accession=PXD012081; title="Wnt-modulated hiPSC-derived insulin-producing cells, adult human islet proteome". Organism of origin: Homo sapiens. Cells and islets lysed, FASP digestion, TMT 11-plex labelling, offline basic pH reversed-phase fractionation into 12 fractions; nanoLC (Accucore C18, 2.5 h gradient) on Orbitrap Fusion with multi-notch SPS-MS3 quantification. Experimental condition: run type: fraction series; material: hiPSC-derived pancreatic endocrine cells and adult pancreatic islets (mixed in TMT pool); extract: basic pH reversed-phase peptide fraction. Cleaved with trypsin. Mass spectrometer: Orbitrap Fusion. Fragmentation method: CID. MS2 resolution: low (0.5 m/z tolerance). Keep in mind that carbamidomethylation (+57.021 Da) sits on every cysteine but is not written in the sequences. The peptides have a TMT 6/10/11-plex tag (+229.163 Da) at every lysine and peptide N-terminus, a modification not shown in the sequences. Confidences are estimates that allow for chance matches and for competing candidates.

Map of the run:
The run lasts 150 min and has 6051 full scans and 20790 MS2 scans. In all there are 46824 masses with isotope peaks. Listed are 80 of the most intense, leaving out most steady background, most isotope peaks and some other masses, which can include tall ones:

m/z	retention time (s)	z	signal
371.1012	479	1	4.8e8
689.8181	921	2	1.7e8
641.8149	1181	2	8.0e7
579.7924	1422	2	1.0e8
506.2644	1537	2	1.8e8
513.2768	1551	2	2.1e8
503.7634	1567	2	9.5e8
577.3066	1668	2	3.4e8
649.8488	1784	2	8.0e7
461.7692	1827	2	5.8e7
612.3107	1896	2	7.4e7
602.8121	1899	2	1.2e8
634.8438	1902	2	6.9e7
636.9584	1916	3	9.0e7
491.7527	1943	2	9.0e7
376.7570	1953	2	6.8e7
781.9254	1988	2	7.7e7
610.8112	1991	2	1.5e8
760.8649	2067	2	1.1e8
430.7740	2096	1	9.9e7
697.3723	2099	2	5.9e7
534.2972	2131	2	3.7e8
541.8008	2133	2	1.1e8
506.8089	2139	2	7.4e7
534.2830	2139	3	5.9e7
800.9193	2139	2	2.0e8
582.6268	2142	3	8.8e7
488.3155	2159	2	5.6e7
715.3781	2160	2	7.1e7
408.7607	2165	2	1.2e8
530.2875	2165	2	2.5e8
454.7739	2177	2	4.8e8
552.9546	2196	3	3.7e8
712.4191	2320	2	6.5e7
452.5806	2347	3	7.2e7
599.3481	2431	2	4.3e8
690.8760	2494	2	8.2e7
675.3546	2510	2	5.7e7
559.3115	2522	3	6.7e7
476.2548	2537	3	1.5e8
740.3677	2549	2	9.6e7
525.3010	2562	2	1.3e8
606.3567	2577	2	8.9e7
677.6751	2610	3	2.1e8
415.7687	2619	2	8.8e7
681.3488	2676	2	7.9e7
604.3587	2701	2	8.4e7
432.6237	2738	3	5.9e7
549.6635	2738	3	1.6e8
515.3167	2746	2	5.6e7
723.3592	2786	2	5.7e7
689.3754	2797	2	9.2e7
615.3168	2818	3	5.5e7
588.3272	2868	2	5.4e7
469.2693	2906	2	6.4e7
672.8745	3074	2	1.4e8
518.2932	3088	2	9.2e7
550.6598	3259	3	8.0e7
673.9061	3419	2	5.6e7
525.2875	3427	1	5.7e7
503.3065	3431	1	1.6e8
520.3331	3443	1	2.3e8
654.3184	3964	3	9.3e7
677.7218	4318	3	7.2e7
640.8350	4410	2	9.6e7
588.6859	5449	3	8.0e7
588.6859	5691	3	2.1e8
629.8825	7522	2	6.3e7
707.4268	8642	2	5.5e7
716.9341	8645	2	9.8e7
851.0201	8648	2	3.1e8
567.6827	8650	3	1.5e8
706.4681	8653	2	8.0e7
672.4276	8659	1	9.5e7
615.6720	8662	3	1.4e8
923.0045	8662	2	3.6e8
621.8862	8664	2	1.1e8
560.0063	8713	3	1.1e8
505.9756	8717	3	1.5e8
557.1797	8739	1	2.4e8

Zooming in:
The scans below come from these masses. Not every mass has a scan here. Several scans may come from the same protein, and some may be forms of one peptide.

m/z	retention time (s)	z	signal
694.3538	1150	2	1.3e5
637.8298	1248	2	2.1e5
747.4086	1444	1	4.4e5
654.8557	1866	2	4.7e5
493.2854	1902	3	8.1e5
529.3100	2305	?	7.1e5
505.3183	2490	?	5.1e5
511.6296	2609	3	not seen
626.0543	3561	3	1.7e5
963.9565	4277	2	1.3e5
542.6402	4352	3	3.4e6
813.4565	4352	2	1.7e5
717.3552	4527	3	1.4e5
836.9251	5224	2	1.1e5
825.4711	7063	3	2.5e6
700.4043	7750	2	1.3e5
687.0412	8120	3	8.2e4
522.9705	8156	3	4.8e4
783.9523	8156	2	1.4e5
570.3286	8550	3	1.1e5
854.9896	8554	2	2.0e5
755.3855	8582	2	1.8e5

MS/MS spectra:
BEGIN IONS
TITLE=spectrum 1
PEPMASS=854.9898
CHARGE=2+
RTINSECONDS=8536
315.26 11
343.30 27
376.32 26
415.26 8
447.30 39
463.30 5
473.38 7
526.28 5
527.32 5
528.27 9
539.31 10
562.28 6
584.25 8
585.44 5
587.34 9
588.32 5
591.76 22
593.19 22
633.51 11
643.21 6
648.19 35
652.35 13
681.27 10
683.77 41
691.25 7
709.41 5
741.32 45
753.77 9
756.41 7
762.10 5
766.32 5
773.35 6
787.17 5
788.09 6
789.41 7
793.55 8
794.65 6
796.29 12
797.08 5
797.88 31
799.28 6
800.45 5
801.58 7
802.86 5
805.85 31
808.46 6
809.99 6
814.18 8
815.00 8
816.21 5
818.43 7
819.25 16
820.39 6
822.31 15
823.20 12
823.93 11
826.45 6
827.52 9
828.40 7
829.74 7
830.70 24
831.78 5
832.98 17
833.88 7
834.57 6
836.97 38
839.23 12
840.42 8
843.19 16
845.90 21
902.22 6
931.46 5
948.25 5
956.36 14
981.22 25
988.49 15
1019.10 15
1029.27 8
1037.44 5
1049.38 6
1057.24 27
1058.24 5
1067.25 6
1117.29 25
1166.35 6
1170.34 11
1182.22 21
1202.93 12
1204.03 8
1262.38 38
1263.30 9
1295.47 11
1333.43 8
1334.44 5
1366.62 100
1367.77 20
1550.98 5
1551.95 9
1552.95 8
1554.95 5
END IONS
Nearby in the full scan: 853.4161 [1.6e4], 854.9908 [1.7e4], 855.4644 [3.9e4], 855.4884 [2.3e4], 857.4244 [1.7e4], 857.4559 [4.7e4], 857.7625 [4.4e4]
Annotation:
| m/z | ion |
|---|---|
| 315.26 | a1+ |
| 343.30 | b1+ |
| 376.32 | y1+ |
| 447.30 | y2+ |
| 539.31 | b3+ |
| 562.28 | y3+ |
| 633.51 | y4+ |
| 652.35 | b4+ |
| 683.77 | y10++ |
| 796.29 | y5+ |
| 845.90 | parent-H2O++ |
| 956.36 | y6+ |
| 1057.24 | y7+ |
| 1058.24 | y7+ isotope |
| 1170.34 | y8+ |
| 1262.38 | b9+ |
| 1263.30 | b9+ isotope |
| 1366.62 | y10+ |
| 1367.77 | y10+ isotope |
Peptide: LPVITCYADAK - confident

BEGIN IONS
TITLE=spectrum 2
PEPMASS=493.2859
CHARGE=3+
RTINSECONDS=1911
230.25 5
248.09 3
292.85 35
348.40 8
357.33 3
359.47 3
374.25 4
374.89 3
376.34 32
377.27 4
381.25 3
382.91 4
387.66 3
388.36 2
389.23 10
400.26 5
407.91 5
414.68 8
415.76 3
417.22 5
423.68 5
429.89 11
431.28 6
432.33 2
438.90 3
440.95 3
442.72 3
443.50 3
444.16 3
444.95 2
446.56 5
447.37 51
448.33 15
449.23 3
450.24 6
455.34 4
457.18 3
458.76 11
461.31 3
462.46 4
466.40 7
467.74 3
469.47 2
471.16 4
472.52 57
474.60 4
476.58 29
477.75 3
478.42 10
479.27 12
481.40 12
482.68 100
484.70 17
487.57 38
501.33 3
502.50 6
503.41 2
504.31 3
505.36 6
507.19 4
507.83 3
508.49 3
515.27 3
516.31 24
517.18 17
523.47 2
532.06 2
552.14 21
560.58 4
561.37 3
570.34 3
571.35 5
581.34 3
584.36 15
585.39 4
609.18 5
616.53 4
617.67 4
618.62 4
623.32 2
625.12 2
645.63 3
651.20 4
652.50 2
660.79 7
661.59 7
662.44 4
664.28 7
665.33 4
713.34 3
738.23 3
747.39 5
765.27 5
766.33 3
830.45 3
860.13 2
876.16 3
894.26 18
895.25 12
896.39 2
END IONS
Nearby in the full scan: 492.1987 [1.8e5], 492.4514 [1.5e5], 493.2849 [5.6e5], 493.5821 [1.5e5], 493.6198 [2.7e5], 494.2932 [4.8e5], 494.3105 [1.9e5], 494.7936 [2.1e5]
Annotation:
| m/z | ion |
|---|---|
| 376.34 | y1+ |
| 377.27 | y1+ isotope |
| 447.37 | y5++ |
| 472.52 | b2+ |
| 487.57 | parent-H2O+++ |
| 552.14 | b7++ or y7-H2O++ |
| 713.34 | b4+ |
Peptide: QNLQM(ox)EIK - probable

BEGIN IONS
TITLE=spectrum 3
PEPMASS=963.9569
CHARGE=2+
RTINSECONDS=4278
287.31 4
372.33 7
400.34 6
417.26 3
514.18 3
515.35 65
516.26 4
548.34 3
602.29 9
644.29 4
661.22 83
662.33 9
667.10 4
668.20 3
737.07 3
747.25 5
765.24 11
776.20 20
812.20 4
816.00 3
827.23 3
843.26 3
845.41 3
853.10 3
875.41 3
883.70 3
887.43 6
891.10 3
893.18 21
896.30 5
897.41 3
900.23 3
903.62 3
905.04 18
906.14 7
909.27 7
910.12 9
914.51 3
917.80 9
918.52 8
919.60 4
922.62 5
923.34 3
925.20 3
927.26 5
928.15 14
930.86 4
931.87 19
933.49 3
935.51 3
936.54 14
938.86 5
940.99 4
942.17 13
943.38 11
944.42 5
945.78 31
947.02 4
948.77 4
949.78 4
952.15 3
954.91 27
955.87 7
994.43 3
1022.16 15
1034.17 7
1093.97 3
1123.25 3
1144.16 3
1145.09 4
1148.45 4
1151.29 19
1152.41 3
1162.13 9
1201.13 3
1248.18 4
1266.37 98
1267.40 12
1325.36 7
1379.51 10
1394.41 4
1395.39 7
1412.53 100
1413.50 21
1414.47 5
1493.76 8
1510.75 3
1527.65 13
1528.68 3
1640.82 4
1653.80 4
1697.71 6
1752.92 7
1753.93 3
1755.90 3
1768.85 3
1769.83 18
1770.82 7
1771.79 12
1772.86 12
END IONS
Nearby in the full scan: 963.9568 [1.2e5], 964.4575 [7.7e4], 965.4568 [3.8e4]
Annotation:
| m/z | ion |
|---|---|
| 515.35 | b3+ |
| 516.26 | b3+ isotope |
| 602.29 | b4+ |
| 661.22 | y5+ |
| 662.33 | y5+ isotope |
| 747.25 | b5-H2O+ |
| 765.24 | b5+ |
| 776.20 | y6+ |
| 875.41 | b6-H2O+ |
| 893.18 | b6+ |
| 905.04 | y7+ |
| 906.14 | y7+ isotope |
| 954.91 | parent-H2O++ |
| 1022.16 | b7+ |
| 1034.17 | y8+ |
| 1151.29 | b8+ |
| 1152.41 | b8+ isotope |
| 1162.13 | y9+ |
| 1266.37 | b9+ |
| 1267.40 | b9+ isotope |
| 1325.36 | y10+ |
| 1379.51 | b10+ |
| 1394.41 | y11-H2O+ |
| 1395.39 | y11-NH3+ |
| 1412.53 | y11+ |
| 1413.50 | y11+ isotope |
| 1527.65 | y12+ |
| 1528.68 | y12+ isotope |
Peptide: GLDSYQEEDLNCVR - confident

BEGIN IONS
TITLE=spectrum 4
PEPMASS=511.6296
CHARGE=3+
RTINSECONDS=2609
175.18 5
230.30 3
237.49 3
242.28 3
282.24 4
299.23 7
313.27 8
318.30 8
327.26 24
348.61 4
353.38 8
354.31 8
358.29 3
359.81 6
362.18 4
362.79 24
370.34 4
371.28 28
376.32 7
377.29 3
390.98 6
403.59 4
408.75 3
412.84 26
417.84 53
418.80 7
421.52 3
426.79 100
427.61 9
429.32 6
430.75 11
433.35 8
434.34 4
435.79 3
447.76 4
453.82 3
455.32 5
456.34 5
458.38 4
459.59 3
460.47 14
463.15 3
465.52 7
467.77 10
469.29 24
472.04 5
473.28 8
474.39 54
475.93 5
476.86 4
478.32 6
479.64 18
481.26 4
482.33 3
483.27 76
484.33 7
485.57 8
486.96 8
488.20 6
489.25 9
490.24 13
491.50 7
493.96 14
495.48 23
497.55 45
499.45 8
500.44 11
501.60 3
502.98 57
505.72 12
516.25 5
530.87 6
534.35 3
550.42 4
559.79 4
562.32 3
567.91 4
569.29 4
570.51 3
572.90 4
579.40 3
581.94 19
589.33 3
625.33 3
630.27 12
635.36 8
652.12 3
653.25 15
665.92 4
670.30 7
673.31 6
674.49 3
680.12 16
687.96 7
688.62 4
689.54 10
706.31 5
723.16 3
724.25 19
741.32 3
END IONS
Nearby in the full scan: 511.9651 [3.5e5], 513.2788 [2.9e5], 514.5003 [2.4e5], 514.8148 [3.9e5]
Annotation:
| m/z | ion |
|---|---|
| 175.18 | y1+ |
| 318.30 | y5++ |
| 371.28 | y3+ |
| 473.28 | b2+ |
| 474.39 | y9++ |
| 500.44 | b8++ |
| 505.72 | parent-H2O+++ |
| 534.35 | y4+ |
| 581.94 | b9++ |
| 630.27 | b10++ |
| 635.36 | y5+ |
| 680.12 | b11++ |
| 706.31 | y6+ |
Peptide: SRLPGSATYPVR - confident

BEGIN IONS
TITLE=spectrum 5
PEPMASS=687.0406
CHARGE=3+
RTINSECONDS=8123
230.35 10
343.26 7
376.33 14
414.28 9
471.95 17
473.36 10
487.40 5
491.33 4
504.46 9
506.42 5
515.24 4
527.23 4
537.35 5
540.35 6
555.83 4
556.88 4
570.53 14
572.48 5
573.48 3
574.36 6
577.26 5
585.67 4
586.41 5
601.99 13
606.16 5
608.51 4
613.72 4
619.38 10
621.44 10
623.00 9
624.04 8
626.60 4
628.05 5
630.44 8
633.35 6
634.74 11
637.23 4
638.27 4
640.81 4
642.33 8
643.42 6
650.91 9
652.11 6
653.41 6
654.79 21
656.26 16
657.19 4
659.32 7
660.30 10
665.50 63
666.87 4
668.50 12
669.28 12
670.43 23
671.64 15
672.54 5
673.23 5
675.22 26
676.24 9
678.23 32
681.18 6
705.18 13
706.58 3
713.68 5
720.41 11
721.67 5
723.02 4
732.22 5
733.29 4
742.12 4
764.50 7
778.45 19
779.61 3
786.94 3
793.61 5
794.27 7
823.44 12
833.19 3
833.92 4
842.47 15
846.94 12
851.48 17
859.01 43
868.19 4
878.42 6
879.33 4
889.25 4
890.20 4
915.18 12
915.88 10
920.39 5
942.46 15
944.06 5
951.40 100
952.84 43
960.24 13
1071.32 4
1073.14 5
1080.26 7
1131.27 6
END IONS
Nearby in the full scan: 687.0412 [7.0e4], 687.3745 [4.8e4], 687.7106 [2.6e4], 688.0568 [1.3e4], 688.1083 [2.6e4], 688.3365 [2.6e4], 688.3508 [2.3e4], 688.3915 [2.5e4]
Annotation:
| m/z | ion |
|---|---|
| 343.26 | b1+ |
| 376.33 | y1+ |
| 414.28 | b2+ |
| 471.95 | y6++ |
| 504.46 | y2+ |
| 621.44 | y9++ |
| 633.35 | y3+ |
| 670.43 | b10++ |
| 678.23 | y10++ |
| 720.41 | y4+ |
| 778.45 | b12++ |
| 823.44 | y12++ |
| 842.47 | b13++ |
| 859.01 | y13++ |
| 942.46 | y6+ |
Peptide: IAYQLAVEAESEQK + a sodium ion in place of a proton (+21.982 Da) (site open) - probable

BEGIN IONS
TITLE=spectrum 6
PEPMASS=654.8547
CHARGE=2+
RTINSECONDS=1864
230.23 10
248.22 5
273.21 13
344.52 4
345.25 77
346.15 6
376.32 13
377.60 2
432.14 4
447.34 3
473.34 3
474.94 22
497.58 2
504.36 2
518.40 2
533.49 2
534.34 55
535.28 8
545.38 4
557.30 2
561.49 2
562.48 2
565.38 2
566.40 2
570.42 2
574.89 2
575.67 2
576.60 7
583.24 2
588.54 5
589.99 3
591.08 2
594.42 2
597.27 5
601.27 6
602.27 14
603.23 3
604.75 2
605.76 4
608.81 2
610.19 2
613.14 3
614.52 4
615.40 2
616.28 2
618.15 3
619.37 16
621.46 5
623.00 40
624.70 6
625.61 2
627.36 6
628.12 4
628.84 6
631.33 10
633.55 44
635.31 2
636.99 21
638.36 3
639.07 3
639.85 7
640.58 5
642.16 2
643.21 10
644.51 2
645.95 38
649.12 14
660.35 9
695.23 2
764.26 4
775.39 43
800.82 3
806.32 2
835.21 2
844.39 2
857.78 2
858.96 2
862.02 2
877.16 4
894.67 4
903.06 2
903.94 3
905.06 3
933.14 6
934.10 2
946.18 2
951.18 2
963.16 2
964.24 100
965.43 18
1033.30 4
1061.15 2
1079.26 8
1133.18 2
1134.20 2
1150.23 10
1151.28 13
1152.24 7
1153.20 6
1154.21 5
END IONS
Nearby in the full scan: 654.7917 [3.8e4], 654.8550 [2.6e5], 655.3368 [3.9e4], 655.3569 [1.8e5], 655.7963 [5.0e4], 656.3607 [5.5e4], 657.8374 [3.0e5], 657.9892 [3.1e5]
Annotation:
| m/z | ion |
|---|---|
| 345.25 | b1+ |
| 376.32 | y1+ |
| 432.14 | b2+ |
| 447.34 | y2+ |
| 534.34 | y3+ |
| 535.28 | y3+ isotope |
| 545.38 | b3+ |
| 631.33 | y4-H2O+ |
| 645.95 | parent-H2O++ |
| 660.35 | b4+ |
| 775.39 | b5+ |
| 844.39 | b6-H2O+ |
Peptide: N(deam)SLDDSAK - probable

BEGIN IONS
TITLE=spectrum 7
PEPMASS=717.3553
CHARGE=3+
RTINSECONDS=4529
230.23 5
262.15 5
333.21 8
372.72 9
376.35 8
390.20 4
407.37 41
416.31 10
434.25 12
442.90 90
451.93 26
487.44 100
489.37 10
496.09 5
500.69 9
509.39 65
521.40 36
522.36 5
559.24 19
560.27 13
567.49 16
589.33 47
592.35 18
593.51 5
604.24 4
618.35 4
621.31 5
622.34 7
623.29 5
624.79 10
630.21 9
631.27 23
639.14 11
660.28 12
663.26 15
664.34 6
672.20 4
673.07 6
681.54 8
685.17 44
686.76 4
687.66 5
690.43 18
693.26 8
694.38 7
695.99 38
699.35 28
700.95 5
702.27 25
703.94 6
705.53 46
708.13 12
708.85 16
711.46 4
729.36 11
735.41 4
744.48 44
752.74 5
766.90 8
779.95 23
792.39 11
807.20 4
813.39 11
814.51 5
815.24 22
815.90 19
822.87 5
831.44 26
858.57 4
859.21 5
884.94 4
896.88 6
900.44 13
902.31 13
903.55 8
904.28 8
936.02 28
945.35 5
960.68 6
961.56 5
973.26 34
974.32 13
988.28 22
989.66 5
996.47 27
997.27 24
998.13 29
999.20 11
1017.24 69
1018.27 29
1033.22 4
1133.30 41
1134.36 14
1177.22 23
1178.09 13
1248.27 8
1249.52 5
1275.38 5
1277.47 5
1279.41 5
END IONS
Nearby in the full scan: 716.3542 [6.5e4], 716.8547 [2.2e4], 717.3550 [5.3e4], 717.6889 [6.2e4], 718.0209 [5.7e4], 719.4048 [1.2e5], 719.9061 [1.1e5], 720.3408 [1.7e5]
Annotation:
| m/z | ion |
|---|---|
| 262.15 | y2+ |
| 333.21 | y3+ |
| 390.20 | b1+ |
| 434.25 | y4+ |
| 509.39 | y10++ |
| 521.40 | y5+ |
| 522.36 | y5+ isotope |
| 567.49 | b9++ |
| 589.33 | y11++ |
| 592.35 | y6+ |
| 593.51 | y6+ isotope |
| 624.79 | y12++ |
| 631.27 | b4+ |
| 660.28 | y13++ |
| 663.26 | y7+ |
| 664.34 | y7+ isotope |
| 703.94 | y14++ |
| 744.48 | b12++ |
| 779.95 | b13++ |
| 792.39 | y8+ |
| 813.39 | b6-H2O+ |
| 814.51 | b6-H2O+ isotope |
| 815.24 | b14++ |
| 831.44 | y17++ or b6+ |
| 900.44 | b16-H2O++ |
| 902.31 | b7+ |
| 936.02 | b17-H2O++ |
| 973.26 | b8+ |
| 974.32 | b8+ isotope |
| 988.28 | b18++ |
| 1017.24 | y10+ |
| 1018.27 | y10+ isotope |
| 1133.30 | b9+ |
| 1134.36 | b9+ isotope |
| 1177.22 | y11+ |
| 1178.09 | y11+ isotope |
| 1248.27 | y12+ |
Peptide: CVAALSAACPQEAASTASR - confident

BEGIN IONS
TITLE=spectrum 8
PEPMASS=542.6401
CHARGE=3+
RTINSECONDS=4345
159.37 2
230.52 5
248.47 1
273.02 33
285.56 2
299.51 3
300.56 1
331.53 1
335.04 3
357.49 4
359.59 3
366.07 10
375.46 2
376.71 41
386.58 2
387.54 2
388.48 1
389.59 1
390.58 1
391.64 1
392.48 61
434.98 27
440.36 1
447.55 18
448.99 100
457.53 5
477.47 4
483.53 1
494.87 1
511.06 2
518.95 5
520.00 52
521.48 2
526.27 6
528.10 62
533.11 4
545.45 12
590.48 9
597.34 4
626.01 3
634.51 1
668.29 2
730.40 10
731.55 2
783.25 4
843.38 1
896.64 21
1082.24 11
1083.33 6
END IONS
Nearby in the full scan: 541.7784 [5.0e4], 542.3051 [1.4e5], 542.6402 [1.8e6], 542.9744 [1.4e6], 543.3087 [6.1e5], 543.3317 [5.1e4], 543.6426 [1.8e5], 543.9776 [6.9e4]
Annotation:
| m/z | ion |
|---|---|
| 273.02 | y3++ |
| 299.51 | b3++ |
| 335.04 | b4++ |
| 366.07 | y4++ |
| 392.48 | b5++ |
| 447.55 | y2+ |
| 448.99 | b6++ |
| 526.27 | y3-H2O+ |
| 590.48 | b8++ |
| 597.34 | b3+ |
| 730.40 | y4+ |
| 731.55 | y4+ isotope |
| 783.25 | b5+ |
| 896.64 | b6+ |
Peptide: ETHADLWPAK - confident

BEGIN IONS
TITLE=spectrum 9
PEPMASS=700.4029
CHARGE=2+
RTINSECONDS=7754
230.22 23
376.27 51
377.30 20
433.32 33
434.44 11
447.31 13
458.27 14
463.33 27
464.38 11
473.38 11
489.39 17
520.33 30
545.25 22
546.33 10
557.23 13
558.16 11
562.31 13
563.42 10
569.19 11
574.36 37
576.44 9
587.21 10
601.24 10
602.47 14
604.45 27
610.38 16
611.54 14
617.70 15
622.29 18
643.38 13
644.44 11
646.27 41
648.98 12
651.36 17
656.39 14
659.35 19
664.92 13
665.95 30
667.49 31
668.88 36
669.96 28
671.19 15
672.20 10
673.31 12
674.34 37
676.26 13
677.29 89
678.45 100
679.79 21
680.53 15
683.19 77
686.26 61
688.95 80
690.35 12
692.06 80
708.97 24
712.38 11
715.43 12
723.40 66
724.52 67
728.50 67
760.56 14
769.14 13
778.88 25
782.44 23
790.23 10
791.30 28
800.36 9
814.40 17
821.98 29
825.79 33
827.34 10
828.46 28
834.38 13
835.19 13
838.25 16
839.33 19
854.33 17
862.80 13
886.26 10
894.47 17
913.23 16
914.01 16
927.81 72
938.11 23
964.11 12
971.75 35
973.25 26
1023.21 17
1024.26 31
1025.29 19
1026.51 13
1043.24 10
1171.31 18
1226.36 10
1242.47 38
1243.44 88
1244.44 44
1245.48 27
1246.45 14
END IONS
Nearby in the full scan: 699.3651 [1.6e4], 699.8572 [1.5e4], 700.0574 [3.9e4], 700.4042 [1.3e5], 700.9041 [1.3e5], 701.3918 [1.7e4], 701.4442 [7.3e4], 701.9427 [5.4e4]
Annotation:
| m/z | ion |
|---|---|
| 376.27 | y1+ |
| 463.33 | y2+ |
| 545.25 | b3-NH3+ |
| 546.33 | b3-NH3+ isotope |
| 562.31 | b3+ |
| 610.38 | y3+ |
| 659.35 | b4-H2O+ |
| 677.29 | b4+ |
| 723.40 | y4+ |
| 838.25 | y5+ |
Peptide: FGQDLFSK - probable

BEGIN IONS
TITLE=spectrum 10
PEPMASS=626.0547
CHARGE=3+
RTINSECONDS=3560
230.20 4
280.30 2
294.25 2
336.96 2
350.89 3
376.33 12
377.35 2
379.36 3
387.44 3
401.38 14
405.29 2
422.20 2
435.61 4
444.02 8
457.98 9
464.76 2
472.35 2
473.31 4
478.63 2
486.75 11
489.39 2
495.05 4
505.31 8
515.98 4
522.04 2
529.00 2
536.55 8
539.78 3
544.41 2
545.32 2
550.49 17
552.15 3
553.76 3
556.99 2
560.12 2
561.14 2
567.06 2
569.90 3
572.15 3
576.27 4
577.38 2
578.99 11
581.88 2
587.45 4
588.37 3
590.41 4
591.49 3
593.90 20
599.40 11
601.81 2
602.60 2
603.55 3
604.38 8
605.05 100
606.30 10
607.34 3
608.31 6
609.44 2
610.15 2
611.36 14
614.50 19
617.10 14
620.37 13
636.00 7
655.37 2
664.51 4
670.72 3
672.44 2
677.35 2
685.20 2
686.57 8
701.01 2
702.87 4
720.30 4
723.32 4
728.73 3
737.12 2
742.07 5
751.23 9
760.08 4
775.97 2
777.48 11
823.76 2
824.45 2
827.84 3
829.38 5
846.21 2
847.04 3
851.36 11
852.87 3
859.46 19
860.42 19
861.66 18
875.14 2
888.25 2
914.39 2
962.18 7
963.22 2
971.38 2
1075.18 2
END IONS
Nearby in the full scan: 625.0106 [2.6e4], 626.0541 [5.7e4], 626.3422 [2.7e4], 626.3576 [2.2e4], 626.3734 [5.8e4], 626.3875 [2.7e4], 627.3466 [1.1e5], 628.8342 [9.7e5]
Annotation:
| m/z | ion |
|---|---|
| 376.33 | y1+ |
| 377.35 | y1+ isotope |
| 401.38 | b3++ |
| 457.98 | b4++ |
| 486.75 | b5++ |
| 505.31 | y2+ |
| 550.49 | b6++ |
| 578.99 | b7++ |
| 587.45 | b1+ |
| 620.37 | parent-H2O+++ |
| 720.30 | y4+ |
| 751.23 | b10++ |
| 777.48 | y5+ |
Peptide: KITIGQGNTEK - confident

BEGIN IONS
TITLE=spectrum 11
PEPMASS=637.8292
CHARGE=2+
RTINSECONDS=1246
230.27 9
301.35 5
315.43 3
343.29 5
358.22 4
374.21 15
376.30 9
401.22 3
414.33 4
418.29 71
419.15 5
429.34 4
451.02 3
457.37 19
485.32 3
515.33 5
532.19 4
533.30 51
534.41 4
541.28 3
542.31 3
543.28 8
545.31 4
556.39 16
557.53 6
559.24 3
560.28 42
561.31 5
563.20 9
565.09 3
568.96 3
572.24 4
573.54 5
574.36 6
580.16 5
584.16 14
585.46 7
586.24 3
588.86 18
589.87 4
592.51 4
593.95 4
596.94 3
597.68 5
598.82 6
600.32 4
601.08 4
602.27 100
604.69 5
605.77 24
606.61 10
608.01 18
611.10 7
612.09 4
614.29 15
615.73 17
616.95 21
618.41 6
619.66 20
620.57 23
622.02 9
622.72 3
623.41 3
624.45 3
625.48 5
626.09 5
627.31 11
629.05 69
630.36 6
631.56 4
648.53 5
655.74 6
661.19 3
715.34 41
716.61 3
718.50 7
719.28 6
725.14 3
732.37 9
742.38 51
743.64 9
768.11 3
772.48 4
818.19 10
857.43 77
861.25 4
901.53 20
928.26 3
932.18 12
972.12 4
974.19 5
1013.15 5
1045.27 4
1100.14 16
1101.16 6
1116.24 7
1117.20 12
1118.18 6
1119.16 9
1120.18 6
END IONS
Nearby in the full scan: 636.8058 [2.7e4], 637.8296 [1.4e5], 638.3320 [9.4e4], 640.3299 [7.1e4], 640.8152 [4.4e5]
Annotation:
| m/z | ion |
|---|---|
| 301.35 | b1+ |
| 358.22 | b2+ |
| 418.29 | y4+ |
| 419.15 | y4+ isotope |
| 429.34 | a3+ |
| 457.37 | b3+ |
| 533.30 | y5+ |
| 534.41 | y5+ isotope |
| 556.39 | b4+ |
| 557.53 | b4+ isotope |
| 627.31 | b5+ |
| 629.05 | parent-H2O++ |
| 742.38 | b6+ |
| 818.19 | y8+ |
| 857.43 | b7+ |
Peptide: AGVVAN(deam)DAGDR - confident

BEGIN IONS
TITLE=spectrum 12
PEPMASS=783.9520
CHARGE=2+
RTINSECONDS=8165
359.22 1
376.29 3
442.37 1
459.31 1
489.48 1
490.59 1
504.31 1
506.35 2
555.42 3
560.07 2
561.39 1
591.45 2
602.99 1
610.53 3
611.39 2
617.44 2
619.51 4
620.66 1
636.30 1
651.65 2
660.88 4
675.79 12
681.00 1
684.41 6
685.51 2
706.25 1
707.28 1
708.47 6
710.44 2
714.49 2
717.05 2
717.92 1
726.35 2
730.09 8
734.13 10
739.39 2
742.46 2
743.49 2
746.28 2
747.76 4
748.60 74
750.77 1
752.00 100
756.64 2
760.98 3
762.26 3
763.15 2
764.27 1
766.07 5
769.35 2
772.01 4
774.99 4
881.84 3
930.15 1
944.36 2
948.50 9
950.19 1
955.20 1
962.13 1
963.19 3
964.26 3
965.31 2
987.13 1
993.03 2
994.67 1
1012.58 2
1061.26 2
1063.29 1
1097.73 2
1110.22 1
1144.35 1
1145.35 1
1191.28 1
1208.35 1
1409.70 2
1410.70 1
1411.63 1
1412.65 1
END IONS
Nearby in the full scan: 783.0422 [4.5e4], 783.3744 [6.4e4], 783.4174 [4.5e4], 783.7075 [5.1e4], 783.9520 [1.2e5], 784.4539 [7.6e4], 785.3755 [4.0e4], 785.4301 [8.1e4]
Annotation:
| m/z | ion |
|---|---|
| 376.29 | y1+ |
| 617.44 | y3+ |
| 619.51 | b3+ |
| 620.66 | b3+ isotope |
| 774.99 | parent-H2O++ |
| 948.50 | y6+ |
Peptide: EM(ox)LPSFLQK - probable

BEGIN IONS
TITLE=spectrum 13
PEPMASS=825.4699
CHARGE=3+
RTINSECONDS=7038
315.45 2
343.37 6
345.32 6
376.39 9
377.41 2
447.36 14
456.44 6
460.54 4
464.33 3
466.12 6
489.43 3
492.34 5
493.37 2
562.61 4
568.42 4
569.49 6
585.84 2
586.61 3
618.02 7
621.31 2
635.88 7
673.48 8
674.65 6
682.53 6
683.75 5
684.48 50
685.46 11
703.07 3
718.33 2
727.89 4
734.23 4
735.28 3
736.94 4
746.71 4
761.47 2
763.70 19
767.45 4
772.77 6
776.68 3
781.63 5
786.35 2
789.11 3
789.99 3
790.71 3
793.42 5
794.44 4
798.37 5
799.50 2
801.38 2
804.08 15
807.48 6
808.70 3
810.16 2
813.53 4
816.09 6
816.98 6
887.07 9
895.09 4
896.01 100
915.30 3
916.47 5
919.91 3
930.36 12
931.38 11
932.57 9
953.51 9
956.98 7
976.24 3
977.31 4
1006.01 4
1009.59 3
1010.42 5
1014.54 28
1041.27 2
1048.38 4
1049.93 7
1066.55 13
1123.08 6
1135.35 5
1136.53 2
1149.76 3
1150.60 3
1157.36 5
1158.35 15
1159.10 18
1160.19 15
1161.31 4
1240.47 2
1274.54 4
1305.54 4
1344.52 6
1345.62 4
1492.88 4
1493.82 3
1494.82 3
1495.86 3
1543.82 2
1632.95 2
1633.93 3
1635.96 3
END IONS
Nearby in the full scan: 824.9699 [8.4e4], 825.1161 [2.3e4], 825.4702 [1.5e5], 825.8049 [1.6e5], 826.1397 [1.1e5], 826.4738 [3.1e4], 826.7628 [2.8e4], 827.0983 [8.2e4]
Annotation:
| m/z | ion |
|---|---|
| 343.37 | b1+ |
| 376.39 | y1+ |
| 377.41 | y1+ isotope |
| 447.36 | y2+ |
| 456.44 | b2+ |
| 569.49 | b3+ |
| 673.48 | y8-H2O++ |
| 682.53 | y8++ |
| 684.48 | b4+ |
| 685.46 | b4+ isotope |
| 763.70 | b5-H2O+ |
| 790.71 | y10++ |
| 887.07 | y12-H2O++ |
| 896.01 | y12++ |
| 953.51 | y13++ |
| 1014.54 | b14++ |
| 1066.55 | y15++ |
| 1492.88 | y9+ |
| 1493.82 | y9+ isotope |
Peptide: ILLDPNSEEVSEKDAK - confident

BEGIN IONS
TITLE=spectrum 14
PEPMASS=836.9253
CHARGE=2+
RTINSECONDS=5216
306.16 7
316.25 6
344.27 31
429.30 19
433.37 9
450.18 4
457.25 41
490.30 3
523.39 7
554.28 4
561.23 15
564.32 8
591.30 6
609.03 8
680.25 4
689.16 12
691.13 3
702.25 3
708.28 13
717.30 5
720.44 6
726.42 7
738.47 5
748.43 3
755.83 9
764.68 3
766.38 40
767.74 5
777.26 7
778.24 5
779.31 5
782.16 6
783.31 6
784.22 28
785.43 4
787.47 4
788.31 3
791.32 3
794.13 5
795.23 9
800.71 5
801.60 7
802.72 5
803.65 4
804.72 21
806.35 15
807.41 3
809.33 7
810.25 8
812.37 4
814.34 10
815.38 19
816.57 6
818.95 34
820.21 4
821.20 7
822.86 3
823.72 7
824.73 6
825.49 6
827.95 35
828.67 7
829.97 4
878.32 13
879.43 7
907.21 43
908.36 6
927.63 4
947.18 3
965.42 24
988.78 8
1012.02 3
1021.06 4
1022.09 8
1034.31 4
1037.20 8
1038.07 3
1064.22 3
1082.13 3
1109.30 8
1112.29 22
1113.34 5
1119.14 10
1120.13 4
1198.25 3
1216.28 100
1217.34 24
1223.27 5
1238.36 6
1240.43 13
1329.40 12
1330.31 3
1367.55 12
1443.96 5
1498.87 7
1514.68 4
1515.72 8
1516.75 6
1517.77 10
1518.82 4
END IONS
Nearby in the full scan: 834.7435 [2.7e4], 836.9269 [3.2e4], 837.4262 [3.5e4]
Annotation:
| m/z | ion |
|---|---|
| 306.16 | y2+ |
| 344.27 | b1+ |
| 429.30 | a2+ |
| 457.25 | b2+ |
| 554.28 | b3+ |
| 766.38 | b5+ |
| 794.13 | y6+ |
| 827.95 | parent-H2O++ |
| 907.21 | y7+ |
| 908.36 | y7+ isotope |
| 1022.09 | y8+ |
| 1109.30 | b8+ |
| 1119.14 | y9+ |
| 1120.13 | y9+ isotope |
| 1216.28 | y10+ |
| 1217.34 | y10+ isotope |
| 1238.36 | b9+ |
| 1329.40 | y11+ |
| 1330.31 | y11+ isotope |
| 1367.55 | b10+ |
Peptide: NLPPDITEEEMR - confident

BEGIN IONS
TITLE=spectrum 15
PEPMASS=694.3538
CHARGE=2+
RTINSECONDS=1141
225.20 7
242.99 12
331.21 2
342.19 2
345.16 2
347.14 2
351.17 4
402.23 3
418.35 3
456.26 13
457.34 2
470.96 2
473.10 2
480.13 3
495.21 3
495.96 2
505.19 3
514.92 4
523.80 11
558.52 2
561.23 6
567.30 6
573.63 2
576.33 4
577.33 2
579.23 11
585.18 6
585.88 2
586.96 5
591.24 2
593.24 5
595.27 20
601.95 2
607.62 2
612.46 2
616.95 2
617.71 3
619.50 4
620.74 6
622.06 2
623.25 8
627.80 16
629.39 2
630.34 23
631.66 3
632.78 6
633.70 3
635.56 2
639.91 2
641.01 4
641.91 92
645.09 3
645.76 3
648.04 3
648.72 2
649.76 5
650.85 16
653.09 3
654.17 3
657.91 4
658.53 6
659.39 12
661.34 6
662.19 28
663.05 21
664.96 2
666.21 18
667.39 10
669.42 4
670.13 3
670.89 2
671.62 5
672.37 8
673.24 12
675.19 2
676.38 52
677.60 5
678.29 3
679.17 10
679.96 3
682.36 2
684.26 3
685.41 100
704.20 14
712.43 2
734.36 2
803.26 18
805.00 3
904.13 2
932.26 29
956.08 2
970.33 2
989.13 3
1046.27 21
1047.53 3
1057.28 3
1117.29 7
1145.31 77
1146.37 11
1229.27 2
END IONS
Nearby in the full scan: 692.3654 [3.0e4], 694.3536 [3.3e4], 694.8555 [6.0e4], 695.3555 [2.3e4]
Annotation:
| m/z | ion |
|---|---|
| 242.99 | y2+ |
| 331.21 | b1+ |
| 342.19 | y3+ |
| 456.26 | y5+ |
| 457.34 | y5+ isotope |
| 505.19 | b3+ |
| 576.33 | b4+ |
| 585.18 | y6+ |
| 641.91 | b11++ |
| 666.21 | y7-H2O+ |
| 667.39 | y7-H2O+ isotope |
| 676.38 | a5+ |
| 684.26 | y7+ |
| 685.41 | parent-H2O++ |
| 704.20 | b5+ |
| 803.26 | b6+ |
| 932.26 | b7+ |
| 970.33 | y10+ |
| 1046.27 | b9+ |
| 1057.28 | y11+ |
| 1145.31 | b10+ |
| 1146.37 | b10+ isotope |
Peptide: TSSAQVEGGVHS - confident

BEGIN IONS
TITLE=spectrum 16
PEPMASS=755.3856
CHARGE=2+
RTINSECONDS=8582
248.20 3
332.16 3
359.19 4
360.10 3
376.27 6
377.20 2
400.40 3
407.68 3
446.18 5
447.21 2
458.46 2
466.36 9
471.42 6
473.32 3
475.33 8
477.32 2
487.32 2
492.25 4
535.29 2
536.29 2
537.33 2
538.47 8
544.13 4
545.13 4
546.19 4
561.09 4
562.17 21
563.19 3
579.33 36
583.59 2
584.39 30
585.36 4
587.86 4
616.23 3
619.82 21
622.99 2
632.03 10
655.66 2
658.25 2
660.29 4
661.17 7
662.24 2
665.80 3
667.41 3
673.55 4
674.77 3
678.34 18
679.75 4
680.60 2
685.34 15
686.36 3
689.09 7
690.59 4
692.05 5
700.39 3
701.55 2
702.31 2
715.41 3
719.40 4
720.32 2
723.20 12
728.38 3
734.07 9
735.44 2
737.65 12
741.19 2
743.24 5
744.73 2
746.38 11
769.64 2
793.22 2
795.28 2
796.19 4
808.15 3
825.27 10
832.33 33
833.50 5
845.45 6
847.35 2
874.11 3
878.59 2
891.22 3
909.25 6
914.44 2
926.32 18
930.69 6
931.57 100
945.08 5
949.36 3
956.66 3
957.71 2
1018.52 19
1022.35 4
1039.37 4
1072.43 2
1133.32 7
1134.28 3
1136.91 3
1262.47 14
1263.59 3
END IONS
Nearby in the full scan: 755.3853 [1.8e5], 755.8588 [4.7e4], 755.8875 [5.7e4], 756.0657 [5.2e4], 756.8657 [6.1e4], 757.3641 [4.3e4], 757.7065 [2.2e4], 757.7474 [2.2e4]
Annotation:
| m/z | ion |
|---|---|
| 492.25 | y4+ |
| 561.09 | y5-H2O+ |
| 562.17 | y5-NH3+ |
| 563.19 | y5-NH3+ isotope |
| 579.33 | y5+ |
| 584.39 | b4+ |
| 585.36 | b4+ isotope |
| 660.29 | y6-H2O+ |
| 661.17 | y6-NH3+ |
| 662.24 | y6-NH3+ isotope |
| 667.41 | b5-H2O+ |
| 678.34 | y6+ |
| 685.34 | b5+ |
| 686.36 | b5+ isotope |
| 746.38 | parent-H2O++ |
| 825.27 | y7+ |
| 832.33 | b6+ |
| 833.50 | b6+ isotope |
| 909.25 | y8-NH3+ |
| 926.32 | y8+ |
| 931.57 | b7+ |
| 1018.52 | b8+ |
| 1022.35 | y9-NH3+ |
| 1039.37 | y9+ |
| 1262.47 | b10+ |
| 1263.59 | b10+ isotope |
Peptide: GLAITFVSDEND - confident

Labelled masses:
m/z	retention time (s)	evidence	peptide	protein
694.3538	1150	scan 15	TSSAQVEGGVHS	IMPDH2
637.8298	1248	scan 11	AGVVAN(deam)DAGDR	HSPA14
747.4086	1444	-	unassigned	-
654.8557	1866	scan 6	N(deam)SLDDSAK	SPCS2
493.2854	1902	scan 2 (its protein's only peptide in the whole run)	QNLQM(ox)EIK	CENPH (rests on one peptide)
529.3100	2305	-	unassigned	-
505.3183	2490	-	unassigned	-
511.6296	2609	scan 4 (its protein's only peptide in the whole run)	SRLPGSATYPVR	SOCS6 (rests on one peptide)
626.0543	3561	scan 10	KITIGQGNTEK	MTHFD1L
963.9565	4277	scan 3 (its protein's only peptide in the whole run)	GLDSYQEEDLNCVR	KIF13A (rests on one peptide)
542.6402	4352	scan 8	ETHADLWPAK	COPB2
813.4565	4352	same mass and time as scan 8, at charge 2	ETHADLWPAK	COPB2
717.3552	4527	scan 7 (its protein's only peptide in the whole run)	CVAALSAACPQEAASTASR	CAND2 (rests on one peptide)
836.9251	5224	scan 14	NLPPDITEEEMR	NONO
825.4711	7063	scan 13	ILLDPNSEEVSEKDAK	SMARCA2
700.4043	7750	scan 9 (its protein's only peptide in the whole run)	FGQDLFSK	PTDSS1 (rests on one peptide)
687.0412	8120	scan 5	IAYQLAVEAESEQK with a sodium ion in place of a proton (+21.982 Da) (unlocalised)	COPB2
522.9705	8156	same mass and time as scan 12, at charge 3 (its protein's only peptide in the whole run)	EM(ox)LPSFLQK	OSBPL1A (rests on one peptide)
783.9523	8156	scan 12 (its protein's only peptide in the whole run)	EM(ox)LPSFLQK	OSBPL1A (rests on one peptide)
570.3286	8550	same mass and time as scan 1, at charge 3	LPVITCYADAK	PDCD11
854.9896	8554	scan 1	LPVITCYADAK	PDCD11
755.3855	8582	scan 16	GLAITFVSDEND	DDX39B (or a close relative)

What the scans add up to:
- Scans 5 and 8: 2 peptides of Coatomer subunit beta' (COPB2, P35606). These scans cover residues 656-669 and 813-822 of its 906 residues.